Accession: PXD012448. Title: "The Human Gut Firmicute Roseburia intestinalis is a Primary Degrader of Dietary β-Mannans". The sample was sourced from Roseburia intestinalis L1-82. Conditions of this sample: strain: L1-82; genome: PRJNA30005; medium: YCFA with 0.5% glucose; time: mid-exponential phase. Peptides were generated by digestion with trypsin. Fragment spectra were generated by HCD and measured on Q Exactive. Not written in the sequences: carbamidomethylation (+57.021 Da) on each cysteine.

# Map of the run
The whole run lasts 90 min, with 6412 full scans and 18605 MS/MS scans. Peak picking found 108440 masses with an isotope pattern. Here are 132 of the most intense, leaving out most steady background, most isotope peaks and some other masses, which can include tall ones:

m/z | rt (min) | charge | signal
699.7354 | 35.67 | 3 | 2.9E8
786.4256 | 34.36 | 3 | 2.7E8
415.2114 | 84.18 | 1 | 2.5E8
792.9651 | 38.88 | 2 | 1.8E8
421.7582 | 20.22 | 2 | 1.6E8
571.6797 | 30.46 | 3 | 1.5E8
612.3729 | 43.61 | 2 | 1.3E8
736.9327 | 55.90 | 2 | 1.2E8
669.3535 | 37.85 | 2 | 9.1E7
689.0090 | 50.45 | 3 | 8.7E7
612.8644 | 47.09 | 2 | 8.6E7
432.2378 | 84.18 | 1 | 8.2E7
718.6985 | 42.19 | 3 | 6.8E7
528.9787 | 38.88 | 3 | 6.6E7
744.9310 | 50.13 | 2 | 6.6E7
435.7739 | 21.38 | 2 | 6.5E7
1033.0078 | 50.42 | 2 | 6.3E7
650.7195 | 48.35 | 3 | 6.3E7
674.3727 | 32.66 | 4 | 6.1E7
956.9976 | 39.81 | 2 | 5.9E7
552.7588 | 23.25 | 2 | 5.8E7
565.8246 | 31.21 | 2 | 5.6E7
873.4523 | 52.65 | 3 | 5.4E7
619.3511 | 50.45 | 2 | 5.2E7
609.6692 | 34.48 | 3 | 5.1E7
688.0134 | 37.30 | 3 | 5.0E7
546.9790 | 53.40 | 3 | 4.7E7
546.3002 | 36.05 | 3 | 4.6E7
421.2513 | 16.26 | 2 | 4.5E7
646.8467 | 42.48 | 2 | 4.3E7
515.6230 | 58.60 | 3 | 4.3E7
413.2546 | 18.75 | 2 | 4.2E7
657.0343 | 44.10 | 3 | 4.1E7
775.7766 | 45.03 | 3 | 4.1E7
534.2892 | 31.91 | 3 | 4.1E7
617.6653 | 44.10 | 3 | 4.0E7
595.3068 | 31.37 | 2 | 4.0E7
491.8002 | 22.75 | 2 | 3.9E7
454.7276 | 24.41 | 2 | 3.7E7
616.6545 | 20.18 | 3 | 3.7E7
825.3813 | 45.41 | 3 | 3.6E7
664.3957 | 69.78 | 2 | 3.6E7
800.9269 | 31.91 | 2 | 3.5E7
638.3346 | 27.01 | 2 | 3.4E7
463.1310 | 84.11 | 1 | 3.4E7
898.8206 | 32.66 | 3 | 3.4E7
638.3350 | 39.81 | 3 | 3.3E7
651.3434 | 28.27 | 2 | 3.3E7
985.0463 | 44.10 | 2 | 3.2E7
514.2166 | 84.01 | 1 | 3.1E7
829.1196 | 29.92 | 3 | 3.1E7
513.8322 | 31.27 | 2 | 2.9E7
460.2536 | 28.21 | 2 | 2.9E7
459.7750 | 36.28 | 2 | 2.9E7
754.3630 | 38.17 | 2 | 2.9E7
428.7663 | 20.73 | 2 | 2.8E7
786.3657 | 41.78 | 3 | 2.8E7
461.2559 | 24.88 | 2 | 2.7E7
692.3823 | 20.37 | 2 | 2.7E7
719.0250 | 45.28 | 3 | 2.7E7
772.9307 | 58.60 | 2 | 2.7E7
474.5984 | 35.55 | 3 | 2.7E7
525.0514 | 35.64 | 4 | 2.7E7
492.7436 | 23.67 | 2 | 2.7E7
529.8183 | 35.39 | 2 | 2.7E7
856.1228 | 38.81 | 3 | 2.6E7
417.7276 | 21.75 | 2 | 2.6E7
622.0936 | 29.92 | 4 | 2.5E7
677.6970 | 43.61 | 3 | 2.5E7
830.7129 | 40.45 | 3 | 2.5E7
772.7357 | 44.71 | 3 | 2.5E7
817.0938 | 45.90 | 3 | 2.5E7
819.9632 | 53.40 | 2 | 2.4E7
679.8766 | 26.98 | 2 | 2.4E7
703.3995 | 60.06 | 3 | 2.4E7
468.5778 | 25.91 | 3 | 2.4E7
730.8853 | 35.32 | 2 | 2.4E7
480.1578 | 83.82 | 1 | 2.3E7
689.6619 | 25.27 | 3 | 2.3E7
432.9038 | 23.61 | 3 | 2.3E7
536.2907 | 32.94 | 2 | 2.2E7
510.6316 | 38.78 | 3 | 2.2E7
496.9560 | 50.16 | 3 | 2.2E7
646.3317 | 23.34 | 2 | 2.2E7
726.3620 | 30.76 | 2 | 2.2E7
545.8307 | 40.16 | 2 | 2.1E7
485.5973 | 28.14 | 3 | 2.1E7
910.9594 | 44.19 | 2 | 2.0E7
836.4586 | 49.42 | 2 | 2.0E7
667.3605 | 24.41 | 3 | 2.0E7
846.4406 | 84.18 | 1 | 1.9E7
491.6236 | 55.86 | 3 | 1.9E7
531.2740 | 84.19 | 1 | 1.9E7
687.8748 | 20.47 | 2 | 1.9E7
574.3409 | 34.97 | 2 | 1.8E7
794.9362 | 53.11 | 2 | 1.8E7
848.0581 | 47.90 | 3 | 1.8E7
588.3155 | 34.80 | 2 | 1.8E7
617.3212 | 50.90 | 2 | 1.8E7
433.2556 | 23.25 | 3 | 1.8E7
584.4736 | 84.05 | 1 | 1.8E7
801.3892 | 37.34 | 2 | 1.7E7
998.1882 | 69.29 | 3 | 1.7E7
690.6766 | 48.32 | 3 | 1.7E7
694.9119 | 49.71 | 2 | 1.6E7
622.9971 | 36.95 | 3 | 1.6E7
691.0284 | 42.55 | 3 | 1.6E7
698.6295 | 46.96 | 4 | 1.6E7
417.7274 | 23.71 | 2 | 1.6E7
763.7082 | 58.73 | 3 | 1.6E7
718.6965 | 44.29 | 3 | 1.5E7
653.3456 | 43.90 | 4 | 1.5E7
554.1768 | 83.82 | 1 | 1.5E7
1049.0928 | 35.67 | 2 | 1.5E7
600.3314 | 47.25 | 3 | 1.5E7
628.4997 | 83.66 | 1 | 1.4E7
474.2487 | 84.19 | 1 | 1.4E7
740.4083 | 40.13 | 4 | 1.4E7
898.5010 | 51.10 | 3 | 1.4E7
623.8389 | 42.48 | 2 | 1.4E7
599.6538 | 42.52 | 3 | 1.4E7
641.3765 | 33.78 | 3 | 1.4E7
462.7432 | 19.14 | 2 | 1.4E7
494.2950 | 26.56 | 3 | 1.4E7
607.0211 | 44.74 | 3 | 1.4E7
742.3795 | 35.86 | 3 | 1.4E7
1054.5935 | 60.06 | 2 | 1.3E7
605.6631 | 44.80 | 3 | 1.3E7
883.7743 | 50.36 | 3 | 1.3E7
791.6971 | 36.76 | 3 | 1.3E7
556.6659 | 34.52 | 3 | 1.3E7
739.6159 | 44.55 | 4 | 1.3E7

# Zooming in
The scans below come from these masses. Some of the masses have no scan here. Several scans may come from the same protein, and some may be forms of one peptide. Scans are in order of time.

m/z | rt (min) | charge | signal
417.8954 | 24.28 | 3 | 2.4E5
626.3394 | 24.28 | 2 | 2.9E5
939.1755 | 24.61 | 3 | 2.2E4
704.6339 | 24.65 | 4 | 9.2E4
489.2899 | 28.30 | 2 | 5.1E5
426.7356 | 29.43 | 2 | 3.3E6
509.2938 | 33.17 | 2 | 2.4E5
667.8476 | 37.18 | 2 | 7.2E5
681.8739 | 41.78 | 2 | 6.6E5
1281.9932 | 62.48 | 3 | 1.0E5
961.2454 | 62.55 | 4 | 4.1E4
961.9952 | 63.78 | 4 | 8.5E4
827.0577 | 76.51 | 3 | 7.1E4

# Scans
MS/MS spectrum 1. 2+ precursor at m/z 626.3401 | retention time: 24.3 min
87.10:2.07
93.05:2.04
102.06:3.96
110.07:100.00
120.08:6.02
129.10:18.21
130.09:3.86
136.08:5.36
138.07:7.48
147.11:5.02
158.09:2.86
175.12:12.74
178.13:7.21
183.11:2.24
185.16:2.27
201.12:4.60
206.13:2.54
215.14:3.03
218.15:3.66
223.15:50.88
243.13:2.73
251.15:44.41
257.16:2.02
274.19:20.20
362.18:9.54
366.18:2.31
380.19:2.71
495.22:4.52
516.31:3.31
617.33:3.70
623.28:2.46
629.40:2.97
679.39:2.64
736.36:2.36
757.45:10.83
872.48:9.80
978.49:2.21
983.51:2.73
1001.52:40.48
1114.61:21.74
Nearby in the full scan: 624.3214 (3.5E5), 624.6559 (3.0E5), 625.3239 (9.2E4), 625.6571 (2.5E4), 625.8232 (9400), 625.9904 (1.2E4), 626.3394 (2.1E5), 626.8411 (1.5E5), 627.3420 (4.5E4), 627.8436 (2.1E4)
Candidate: HLEDQILEVR
Probability: 0.99
Protein: Transcription termination/antitermination protein NusG (nusG, C7G6S7)
Peak labels:
87.10:2.07 none
93.05:2.04 none
102.06:3.96 immonium E
110.07:100.00 immonium H
120.08:6.02 none
129.10:18.21 none
130.09:3.86 none
136.08:5.36 none
138.07:7.48 none
147.11:5.02 none
158.09:2.86 y1-NH3
175.12:12.74 y1
178.13:7.21 none
183.11:2.24 none
185.16:2.27 none
201.12:4.60 none
206.13:2.54 none
215.14:3.03 internal-LE-CO
218.15:3.66 none
223.15:50.88 a2
243.13:2.73 internal-LE
251.15:44.41 b2
257.16:2.02 y2-NH3
274.19:20.20 y2
362.18:9.54 b3-H2O
366.18:2.31 none
380.19:2.71 b3
495.22:4.52 b4
516.31:3.31 y4
617.33:3.70 parent-H2O++
623.28:2.46 b5
629.40:2.97 y5
679.39:2.64 none
736.36:2.36 b6
757.45:10.83 y6
872.48:9.80 y7
978.49:2.21 b8
983.51:2.73 y8-H2O
1001.52:40.48 y8
1114.61:21.74 y9

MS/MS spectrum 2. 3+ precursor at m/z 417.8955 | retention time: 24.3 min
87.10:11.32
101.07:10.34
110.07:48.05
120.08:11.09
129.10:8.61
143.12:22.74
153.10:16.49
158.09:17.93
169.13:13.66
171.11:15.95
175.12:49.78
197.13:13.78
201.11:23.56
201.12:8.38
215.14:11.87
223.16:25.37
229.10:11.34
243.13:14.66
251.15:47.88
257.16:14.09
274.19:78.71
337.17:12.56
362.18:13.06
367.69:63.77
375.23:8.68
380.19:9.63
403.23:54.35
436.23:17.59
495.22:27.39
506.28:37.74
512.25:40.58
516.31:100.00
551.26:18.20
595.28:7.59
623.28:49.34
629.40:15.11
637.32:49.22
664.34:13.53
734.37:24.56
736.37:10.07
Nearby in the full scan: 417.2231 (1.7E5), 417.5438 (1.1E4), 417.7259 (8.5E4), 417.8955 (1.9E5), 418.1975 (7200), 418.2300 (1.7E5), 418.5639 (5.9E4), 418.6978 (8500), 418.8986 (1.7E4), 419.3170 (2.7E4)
Same neutral mass as scan 1, at another charge and at about the same time. The peaks in common include scan 1's b3, b4, b5, b6, y1, y2, y4 and y5.
Candidate: HLEDQILEVR
Probability: 0.99
Protein: Transcription termination/antitermination protein NusG (nusG, C7G6S7)
Peak labels:
87.10:11.32 none
101.07:10.34 immonium Q
110.07:48.05 immonium H
120.08:11.09 none
129.10:8.61 none
143.12:22.74 none
153.10:16.49 none
158.09:17.93 y1-NH3
169.13:13.66 none
171.11:15.95 none
175.12:49.78 y1
197.13:13.78 none
201.11:23.56 none
201.12:8.38 none
215.14:11.87 internal-LE-CO
223.16:25.37 a2
229.10:11.34 none
243.13:14.66 internal-LE
251.15:47.88 b2
257.16:14.09 y2-NH3
274.19:78.71 y2
337.17:12.56 none
362.18:13.06 b3-H2O
367.69:63.77 none
375.23:8.68 none
380.19:9.63 b3
403.23:54.35 y3
436.23:17.59 none
495.22:27.39 b4
506.28:37.74 none
512.25:40.58 none
516.31:100.00 y4
551.26:18.20 none
595.28:7.59 a5
623.28:49.34 b5
629.40:15.11 y5
637.32:49.22 none
664.34:13.53 none
734.37:24.56 none
736.37:10.07 b6

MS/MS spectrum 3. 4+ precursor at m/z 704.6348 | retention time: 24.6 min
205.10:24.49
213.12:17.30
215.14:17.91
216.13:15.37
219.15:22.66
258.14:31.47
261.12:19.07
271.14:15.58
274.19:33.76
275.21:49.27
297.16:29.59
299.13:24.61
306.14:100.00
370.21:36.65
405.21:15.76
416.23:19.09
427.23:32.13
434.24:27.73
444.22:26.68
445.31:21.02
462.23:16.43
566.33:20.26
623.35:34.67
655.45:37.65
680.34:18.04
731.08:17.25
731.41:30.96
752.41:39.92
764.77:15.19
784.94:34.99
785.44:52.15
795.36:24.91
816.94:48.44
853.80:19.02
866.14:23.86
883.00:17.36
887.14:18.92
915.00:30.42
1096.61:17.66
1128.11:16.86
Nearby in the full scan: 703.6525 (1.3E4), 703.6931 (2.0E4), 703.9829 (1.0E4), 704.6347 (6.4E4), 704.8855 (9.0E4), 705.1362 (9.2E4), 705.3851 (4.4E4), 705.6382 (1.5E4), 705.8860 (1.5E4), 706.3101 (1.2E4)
Candidate: GVTGFVGPGSKPVPLTDM[Oxidation]EM[Oxidation]KPLGIKK
Probability: 0.90
Protein: Transcription termination/antitermination protein NusG (nusG, C7G6S7)
Peak labels:
205.10:24.49 none
213.12:17.30 none
215.14:17.91 none
216.13:15.37 none
219.15:22.66 none
258.14:31.47 b3
261.12:19.07 none
271.14:15.58 none
274.19:33.76 none
275.21:49.27 y2
297.16:29.59 b4-H2O
299.13:24.61 internal-GPGS
306.14:100.00 internal-TGF
370.21:36.65 internal-PGSK
405.21:15.76 internal-VTGF
416.23:19.09 none
427.23:32.13 none
434.24:27.73 a5
444.22:26.68 b5-H2O
445.31:21.02 y4
462.23:16.43 b5
566.33:20.26 internal-PGSKPV
623.35:34.67 none
655.45:37.65 y6
680.34:18.04 none
731.08:17.25 none
731.41:30.96 none
752.41:39.92 y21+++
764.77:15.19 none
784.94:34.99 y14-CH4SO++
785.44:52.15 y22+++
795.36:24.91 none
816.94:48.44 y14++
853.80:19.02 none
866.14:23.86 none
883.00:17.36 y16-CH4SO++
887.14:18.92 y25+++
915.00:30.42 y16++
1096.61:17.66 none
1128.11:16.86 y21++

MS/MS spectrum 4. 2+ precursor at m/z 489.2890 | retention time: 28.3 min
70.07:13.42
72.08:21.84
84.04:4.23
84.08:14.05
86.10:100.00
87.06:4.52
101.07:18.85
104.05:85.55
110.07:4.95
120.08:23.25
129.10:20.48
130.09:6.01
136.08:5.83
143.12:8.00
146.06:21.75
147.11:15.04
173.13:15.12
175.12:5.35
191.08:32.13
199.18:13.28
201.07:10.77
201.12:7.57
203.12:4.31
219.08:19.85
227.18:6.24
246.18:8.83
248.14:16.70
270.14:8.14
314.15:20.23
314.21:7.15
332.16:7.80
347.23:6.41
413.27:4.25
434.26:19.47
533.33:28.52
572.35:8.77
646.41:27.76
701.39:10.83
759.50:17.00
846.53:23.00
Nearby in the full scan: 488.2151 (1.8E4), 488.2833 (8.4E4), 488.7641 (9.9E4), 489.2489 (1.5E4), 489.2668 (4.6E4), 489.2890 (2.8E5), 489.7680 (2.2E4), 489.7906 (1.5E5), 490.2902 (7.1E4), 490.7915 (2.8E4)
Candidate: MSLIVSTVK
Probability: 0.99
Protein: Beta-glucosidase (bglA, A0AAQ2Z6L0)
Peak labels:
70.07:13.42 none
72.08:21.84 immonium V
84.04:4.23 none
84.08:14.05 immonium K-NH3
86.10:100.00 immonium L/I
87.06:4.52 none
101.07:18.85 none
104.05:85.55 immonium M
110.07:4.95 none
120.08:23.25 none
129.10:20.48 y1-H2O
130.09:6.01 y1-NH3
136.08:5.83 none
143.12:8.00 none
146.06:21.75 none
147.11:15.04 y1
173.13:15.12 internal-SL-CO
175.12:5.35 none
191.08:32.13 a2
199.18:13.28 internal-LI-CO
201.07:10.77 b2-H2O
201.12:7.57 internal-SL
203.12:4.31 none
219.08:19.85 b2
227.18:6.24 internal-LI
246.18:8.83 y2
248.14:16.70 none
270.14:8.14 none
314.15:20.23 b3-H2O
314.21:7.15 internal-SLI
332.16:7.80 b3
347.23:6.41 y3
413.27:4.25 internal-SLIV
434.26:19.47 y4
533.33:28.52 y5
572.35:8.77 none
646.41:27.76 y6
701.39:10.83 none
759.50:17.00 y7
846.53:23.00 y8

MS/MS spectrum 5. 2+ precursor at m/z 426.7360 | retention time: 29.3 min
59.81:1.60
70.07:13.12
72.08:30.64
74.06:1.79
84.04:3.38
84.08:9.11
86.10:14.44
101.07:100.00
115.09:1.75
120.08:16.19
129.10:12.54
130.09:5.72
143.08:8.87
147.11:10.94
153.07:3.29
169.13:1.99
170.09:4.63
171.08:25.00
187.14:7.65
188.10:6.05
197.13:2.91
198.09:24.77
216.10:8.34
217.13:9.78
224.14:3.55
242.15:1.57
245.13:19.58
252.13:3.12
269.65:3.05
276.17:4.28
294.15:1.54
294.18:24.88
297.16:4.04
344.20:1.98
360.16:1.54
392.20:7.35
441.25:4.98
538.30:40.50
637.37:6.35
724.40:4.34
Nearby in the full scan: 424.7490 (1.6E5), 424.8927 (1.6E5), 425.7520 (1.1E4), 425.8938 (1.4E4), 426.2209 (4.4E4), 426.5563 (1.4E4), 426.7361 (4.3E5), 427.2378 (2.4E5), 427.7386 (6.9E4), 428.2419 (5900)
Candidate: KMIEGFK
Probability: 0.30
Protein: DUF4872 domain-containing protein (GMD50_18775, A0A6L6L9V3), if the peptide is right
Peak labels:
59.81:1.60 none
70.07:13.12 none
72.08:30.64 none
74.06:1.79 none
84.04:3.38 immonium E-H2O
84.08:9.11 immonium K-NH3
86.10:14.44 immonium L/I
101.07:100.00 none
115.09:1.75 none
120.08:16.19 immonium F
129.10:12.54 y1-H2O
130.09:5.72 y1-NH3
143.08:8.87 none
147.11:10.94 y1
153.07:3.29 none
169.13:1.99 none
170.09:4.63 none
171.08:25.00 none
187.14:7.65 none
188.10:6.05 none
197.13:2.91 none
198.09:24.77 none
216.10:8.34 none
217.13:9.78 none
224.14:3.55 none
242.15:1.57 none
245.13:19.58 none
252.13:3.12 none
269.65:3.05 none
276.17:4.28 y2-H2O
294.15:1.54 none
294.18:24.88 y2
297.16:4.04 none
344.20:1.98 none
360.16:1.54 none
392.20:7.35 none
441.25:4.98 none
538.30:40.50 none
637.37:6.35 none
724.40:4.34 none

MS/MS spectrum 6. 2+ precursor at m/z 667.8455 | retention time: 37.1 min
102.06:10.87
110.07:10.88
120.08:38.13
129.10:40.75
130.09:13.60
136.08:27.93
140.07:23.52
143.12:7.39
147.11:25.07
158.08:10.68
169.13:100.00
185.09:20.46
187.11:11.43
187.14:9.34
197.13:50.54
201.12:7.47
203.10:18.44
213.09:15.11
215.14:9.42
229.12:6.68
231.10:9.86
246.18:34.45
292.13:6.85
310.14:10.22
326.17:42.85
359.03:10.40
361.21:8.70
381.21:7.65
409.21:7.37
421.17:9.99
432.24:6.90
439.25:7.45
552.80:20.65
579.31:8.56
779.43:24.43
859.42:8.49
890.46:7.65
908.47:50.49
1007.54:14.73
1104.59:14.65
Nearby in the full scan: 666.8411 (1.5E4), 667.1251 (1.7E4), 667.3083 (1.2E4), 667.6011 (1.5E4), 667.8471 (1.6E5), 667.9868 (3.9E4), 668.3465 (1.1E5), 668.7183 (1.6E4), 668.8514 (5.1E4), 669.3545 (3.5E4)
Candidate: ETPVEISFADVK
Probability: 0.99
Protein: Transcription termination/antitermination protein NusG (nusG, C7G6S7)
Peak labels:
102.06:10.87 a1
110.07:10.88 none
120.08:38.13 immonium F
129.10:40.75 y1-H2O
130.09:13.60 y1-NH3
136.08:27.93 none
140.07:23.52 none
143.12:7.39 none
147.11:25.07 y1
158.08:10.68 none
169.13:100.00 internal-PV-CO
185.09:20.46 none
187.11:11.43 none
187.14:9.34 none
197.13:50.54 internal-PV
201.12:7.47 internal-IS
203.10:18.44 a2
213.09:15.11 b2-H2O
215.14:9.42 none
229.12:6.68 internal-VE
231.10:9.86 b2
246.18:34.45 y2
292.13:6.85 none
310.14:10.22 b3-H2O
326.17:42.85 internal-PVE
359.03:10.40 none
361.21:8.70 y3
381.21:7.65 y7-H2O++
409.21:7.37 b4-H2O
421.17:9.99 internal-SFAD
432.24:6.90 y4
439.25:7.45 internal-PVEI
552.80:20.65 y10++
579.31:8.56 y5
779.43:24.43 y7
859.42:8.49 none
890.46:7.65 y8-H2O
908.47:50.49 y8
1007.54:14.73 y9
1104.59:14.65 y10

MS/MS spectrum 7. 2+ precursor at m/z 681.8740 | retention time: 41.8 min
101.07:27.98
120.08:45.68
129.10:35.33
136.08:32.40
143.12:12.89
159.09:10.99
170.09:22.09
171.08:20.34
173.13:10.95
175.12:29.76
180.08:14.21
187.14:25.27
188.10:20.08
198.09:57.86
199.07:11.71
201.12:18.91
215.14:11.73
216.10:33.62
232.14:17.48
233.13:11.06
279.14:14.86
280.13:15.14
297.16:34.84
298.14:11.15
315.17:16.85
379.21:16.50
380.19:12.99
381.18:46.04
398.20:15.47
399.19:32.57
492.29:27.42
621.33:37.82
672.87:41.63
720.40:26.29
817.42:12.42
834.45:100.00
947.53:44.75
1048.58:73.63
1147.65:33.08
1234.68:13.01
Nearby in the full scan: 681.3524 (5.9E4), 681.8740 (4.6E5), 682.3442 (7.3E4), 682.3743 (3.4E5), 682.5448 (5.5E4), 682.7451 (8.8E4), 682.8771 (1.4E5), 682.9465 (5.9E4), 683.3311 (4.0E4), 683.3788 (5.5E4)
Candidate: QSVTINVELFGR
Probability: 0.99
Protein: Transcription termination/antitermination protein NusG (nusG, C7G6S7)
Peak labels:
101.07:27.98 a1
120.08:45.68 immonium F
129.10:35.33 none
136.08:32.40 none
143.12:12.89 none
159.09:10.99 none
170.09:22.09 none
171.08:20.34 none
173.13:10.95 internal-VT-CO
175.12:29.76 y1
180.08:14.21 none
187.14:25.27 internal-TI-CO
188.10:20.08 a2
198.09:57.86 b2-H2O
199.07:11.71 b2-NH3
201.12:18.91 internal-VT
215.14:11.73 internal-TI
216.10:33.62 b2
232.14:17.48 y2
233.13:11.06 none
279.14:14.86 none
280.13:15.14 none
297.16:34.84 b3-H2O
298.14:11.15 b3-NH3
315.17:16.85 b3
379.21:16.50 y3
380.19:12.99 none
381.18:46.04 none
398.20:15.47 b4-H2O
399.19:32.57 b4-NH3
492.29:27.42 y4
621.33:37.82 y5
672.87:41.63 parent-H2O++
720.40:26.29 y6
817.42:12.42 y7-NH3
834.45:100.00 y7
947.53:44.75 y8
1048.58:73.63 y9
1147.65:33.08 y10
1234.68:13.01 y11

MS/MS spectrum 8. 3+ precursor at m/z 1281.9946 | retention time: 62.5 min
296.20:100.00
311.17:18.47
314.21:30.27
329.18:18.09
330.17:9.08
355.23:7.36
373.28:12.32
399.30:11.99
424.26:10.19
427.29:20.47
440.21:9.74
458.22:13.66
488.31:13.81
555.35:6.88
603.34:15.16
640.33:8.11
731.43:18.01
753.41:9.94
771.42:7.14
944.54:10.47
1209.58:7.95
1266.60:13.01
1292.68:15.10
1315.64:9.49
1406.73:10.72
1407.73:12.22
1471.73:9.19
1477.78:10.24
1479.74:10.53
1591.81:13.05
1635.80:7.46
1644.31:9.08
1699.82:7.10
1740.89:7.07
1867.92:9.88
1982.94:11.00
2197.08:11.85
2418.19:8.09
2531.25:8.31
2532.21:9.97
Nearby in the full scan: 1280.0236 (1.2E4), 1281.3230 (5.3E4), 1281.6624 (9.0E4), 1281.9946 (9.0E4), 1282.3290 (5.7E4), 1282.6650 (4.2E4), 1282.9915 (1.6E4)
Candidate: VTIIQSEINTIVNGYTLDEFNANGYQNVKDDILK at M+2
Probability: 0.98
Protein: Flagellar protein FliL (fliL, C7GBU9)
Peak labels:
296.20:100.00 b3-H2O
311.17:18.47 internal-IQS-H2O
314.21:30.27 b3
329.18:18.09 internal-IQS
330.17:9.08 internal-SEI
355.23:7.36 internal-IIQ
373.28:12.32 y3
399.30:11.99 a4
424.26:10.19 none
427.29:20.47 b4
440.21:9.74 none
458.22:13.66 internal-IQSE
488.31:13.81 y4
555.35:6.88 b5
603.34:15.16 y5
640.33:8.11 none
731.43:18.01 y6
753.41:9.94 b7-H2O
771.42:7.14 b7
944.54:10.47 y8
1209.58:7.95 none
1266.60:13.01 none
1292.68:15.10 y11
1315.64:9.49 y23++
1406.73:10.72 y12
1407.73:12.22 y12 iso1
1471.73:9.19 none
1477.78:10.24 none
1479.74:10.53 y26++
1591.81:13.05 y14
1635.80:7.46 y29-NH3++
1644.31:9.08 y29++
1699.82:7.10 y30-NH3++
1740.89:7.07 none
1867.92:9.88 y16
1982.94:11.00 y17
2197.08:11.85 y19
2418.19:8.09 none
2531.25:8.31 none
2532.21:9.97 none

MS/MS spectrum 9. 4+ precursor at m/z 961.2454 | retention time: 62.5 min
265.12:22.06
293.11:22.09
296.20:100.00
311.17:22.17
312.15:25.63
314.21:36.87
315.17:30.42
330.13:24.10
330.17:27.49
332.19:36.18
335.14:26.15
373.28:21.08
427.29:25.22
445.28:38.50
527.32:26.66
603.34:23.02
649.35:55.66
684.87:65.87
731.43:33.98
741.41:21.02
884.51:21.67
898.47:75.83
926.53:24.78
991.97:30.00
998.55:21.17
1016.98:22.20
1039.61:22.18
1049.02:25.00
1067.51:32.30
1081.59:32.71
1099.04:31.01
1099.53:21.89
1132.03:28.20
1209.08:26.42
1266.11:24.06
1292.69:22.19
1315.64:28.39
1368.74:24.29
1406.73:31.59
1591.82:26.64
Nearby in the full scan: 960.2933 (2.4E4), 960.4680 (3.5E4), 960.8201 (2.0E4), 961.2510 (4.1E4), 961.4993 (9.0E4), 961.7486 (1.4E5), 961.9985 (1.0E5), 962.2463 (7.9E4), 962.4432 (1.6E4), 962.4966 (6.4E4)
Candidate: VTIIQSEINTIVNGYTLDEFNANGYQNVKDDILK
Probability: 0.90
Protein: Flagellar protein FliL (fliL, C7GBU9)
Peak labels:
265.12:22.06 internal-YT
293.11:22.09 none
296.20:100.00 b3-H2O
311.17:22.17 none
312.15:25.63 internal-SEI-H2O
314.21:36.87 b3
315.17:30.42 none
330.13:24.10 none
330.17:27.49 internal-SEI
332.19:36.18 none
335.14:26.15 internal-NGY
373.28:21.08 y3
427.29:25.22 b4
445.28:38.50 none
527.32:26.66 none
603.34:23.02 y5
649.35:55.66 none
684.87:65.87 none
731.43:33.98 y6
741.41:21.02 none
884.51:21.67 b8
898.47:75.83 none
926.53:24.78 y8-H2O
991.97:30.00 y17++
998.55:21.17 b9
1016.98:22.20 none
1039.61:22.18 none
1049.02:25.00 none
1067.51:32.30 y28+++
1081.59:32.71 b10-H2O
1099.04:31.01 y19++
1099.53:21.89 none
1132.03:28.20 none
1209.08:26.42 y21++
1266.11:24.06 y22++
1292.69:22.19 y11
1315.64:28.39 y23++
1368.74:24.29 none
1406.73:31.59 y12
1591.82:26.64 y14

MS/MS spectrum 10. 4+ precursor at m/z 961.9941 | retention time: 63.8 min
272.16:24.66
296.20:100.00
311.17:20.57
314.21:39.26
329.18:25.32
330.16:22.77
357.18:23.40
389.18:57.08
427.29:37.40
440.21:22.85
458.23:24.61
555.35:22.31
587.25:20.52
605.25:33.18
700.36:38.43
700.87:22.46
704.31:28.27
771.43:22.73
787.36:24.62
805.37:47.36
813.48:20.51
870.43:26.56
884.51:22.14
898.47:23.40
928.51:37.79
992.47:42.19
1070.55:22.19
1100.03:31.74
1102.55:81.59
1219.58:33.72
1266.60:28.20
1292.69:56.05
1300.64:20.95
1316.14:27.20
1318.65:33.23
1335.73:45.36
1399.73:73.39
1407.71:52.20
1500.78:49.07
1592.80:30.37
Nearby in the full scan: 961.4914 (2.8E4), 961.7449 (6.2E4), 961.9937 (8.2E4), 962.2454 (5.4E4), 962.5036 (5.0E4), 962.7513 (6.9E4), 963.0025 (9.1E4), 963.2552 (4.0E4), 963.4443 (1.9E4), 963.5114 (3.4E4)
Candidate: VTIIQSEINTIVNGYTLDEFNAN[Deamidated]GYQNVKDDILK at M+2
Probability: 0.90
Protein: Flagellar protein FliL (fliL, C7GBU9)
Peak labels:
272.16:24.66 none
296.20:100.00 b3-H2O
311.17:20.57 internal-IQS-H2O
314.21:39.26 b3
329.18:25.32 internal-IQS
330.16:22.77 internal-SEI
357.18:23.40 internal-EIN
389.18:57.08 none
427.29:37.40 b4
440.21:22.85 none
458.23:24.61 internal-IQSE
555.35:22.31 b5
587.25:20.52 none
605.25:33.18 none
700.36:38.43 none
700.87:22.46 none
704.31:28.27 none
771.43:22.73 b7
787.36:24.62 none
805.37:47.36 none
813.48:20.51 y7-NH3
870.43:26.56 y15++
884.51:22.14 b8
898.47:23.40 none
928.51:37.79 none
992.47:42.19 y17++
1070.55:22.19 none
1100.03:31.74 none
1102.55:81.59 none
1219.58:33.72 none
1266.60:28.20 y22++
1292.69:56.05 y11
1300.64:20.95 none
1316.14:27.20 y23++
1318.65:33.23 none
1335.73:45.36 none
1399.73:73.39 none
1407.71:52.20 y12
1500.78:49.07 none
1592.80:30.37 y14

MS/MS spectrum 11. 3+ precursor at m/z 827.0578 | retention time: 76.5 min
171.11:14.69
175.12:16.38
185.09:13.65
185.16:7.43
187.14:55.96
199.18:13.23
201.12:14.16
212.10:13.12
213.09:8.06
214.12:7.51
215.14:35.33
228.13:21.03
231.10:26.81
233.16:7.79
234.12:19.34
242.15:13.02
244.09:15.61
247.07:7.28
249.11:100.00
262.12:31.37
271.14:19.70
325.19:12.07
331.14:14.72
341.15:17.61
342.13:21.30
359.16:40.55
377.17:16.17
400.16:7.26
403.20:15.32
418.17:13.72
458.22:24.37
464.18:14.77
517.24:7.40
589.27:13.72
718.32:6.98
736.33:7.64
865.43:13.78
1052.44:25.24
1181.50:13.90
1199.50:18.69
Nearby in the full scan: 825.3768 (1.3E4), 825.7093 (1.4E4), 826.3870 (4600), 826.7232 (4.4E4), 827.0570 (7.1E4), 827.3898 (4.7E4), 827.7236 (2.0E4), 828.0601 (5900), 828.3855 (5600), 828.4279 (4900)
Candidate: TLQDMFGGSDFIVGVNFSSVQTE at M+1
Probability: 0.85
Protein: Flagellar protein FliL (fliL, C7GBU9)
Peak labels:
171.11:14.69 none
175.12:16.38 none
185.09:13.65 none
185.16:7.43 none
187.14:55.96 a2
199.18:13.23 none
201.12:14.16 none
212.10:13.12 none
213.09:8.06 none
214.12:7.51 internal-VN
215.14:35.33 b2
228.13:21.03 internal-VQ
231.10:26.81 y2-H2O
233.16:7.79 none
234.12:19.34 internal-NF-CO
242.15:13.02 internal-LQ
244.09:15.61 internal-QD
247.07:7.28 internal-DM
249.11:100.00 y2
262.12:31.37 internal-NF
271.14:19.70 internal-GVN
325.19:12.07 b3-H2O
331.14:14.72 none
341.15:17.61 none
342.13:21.30 none
359.16:40.55 y3-H2O
377.17:16.17 y3
400.16:7.26 none
403.20:15.32 none
418.17:13.72 none
458.22:24.37 b4
464.18:14.77 none
517.24:7.40 none
589.27:13.72 b5
718.32:6.98 b6-H2O
736.33:7.64 b6
865.43:13.78 none
1052.44:25.24 b10
1181.50:13.90 b11-H2O
1199.50:18.69 b11

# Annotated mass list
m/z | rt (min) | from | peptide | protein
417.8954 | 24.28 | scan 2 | HLEDQILEVR | nusG
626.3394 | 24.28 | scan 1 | HLEDQILEVR | nusG
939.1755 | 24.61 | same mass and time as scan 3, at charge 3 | GVTGFVGPGSKPVPLTDM[Oxidation]EM[Oxidation]KPLGIKK | nusG
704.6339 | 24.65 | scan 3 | GVTGFVGPGSKPVPLTDM[Oxidation]EM[Oxidation]KPLGIKK | nusG
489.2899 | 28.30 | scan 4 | MSLIVSTVK | bglA
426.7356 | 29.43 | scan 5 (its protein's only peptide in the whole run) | KMIEGFK (only a guess) | DUF4872 domain-containing protein (A0A6L6L9V3), if the peptide is right (rests on one peptide)
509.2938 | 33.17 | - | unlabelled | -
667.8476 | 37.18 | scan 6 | ETPVEISFADVK | nusG
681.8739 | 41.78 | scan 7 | QSVTINVELFGR | nusG
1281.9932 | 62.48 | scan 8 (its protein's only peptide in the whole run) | VTIIQSEINTIVNGYTLDEFNANGYQNVKDDILK at M+2 | fliL (rests on one peptide)
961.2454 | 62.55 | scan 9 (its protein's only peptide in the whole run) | VTIIQSEINTIVNGYTLDEFNANGYQNVKDDILK | fliL (rests on one peptide)
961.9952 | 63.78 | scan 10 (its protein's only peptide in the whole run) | VTIIQSEINTIVNGYTLDEFNAN[Deamidated]GYQNVKDDILK at M+2 | fliL (rests on one peptide)
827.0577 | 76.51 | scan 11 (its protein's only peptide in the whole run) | TLQDMFGGSDFIVGVNFSSVQTE at M+1 | fliL (rests on one peptide)

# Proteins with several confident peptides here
- Scans 1, 2, 3, 6 and 7: 4 peptides of Transcription termination/antitermination protein NusG (nusG, C7G6S7). These scans cover residues 31-40, 85-111 and 146-169 of its 172 residues.
- Scans 8, 9, 10 and 11: 2 peptides of Flagellar protein FliL (fliL, C7GBU9). These scans cover residues 119-175 of its 175 residues.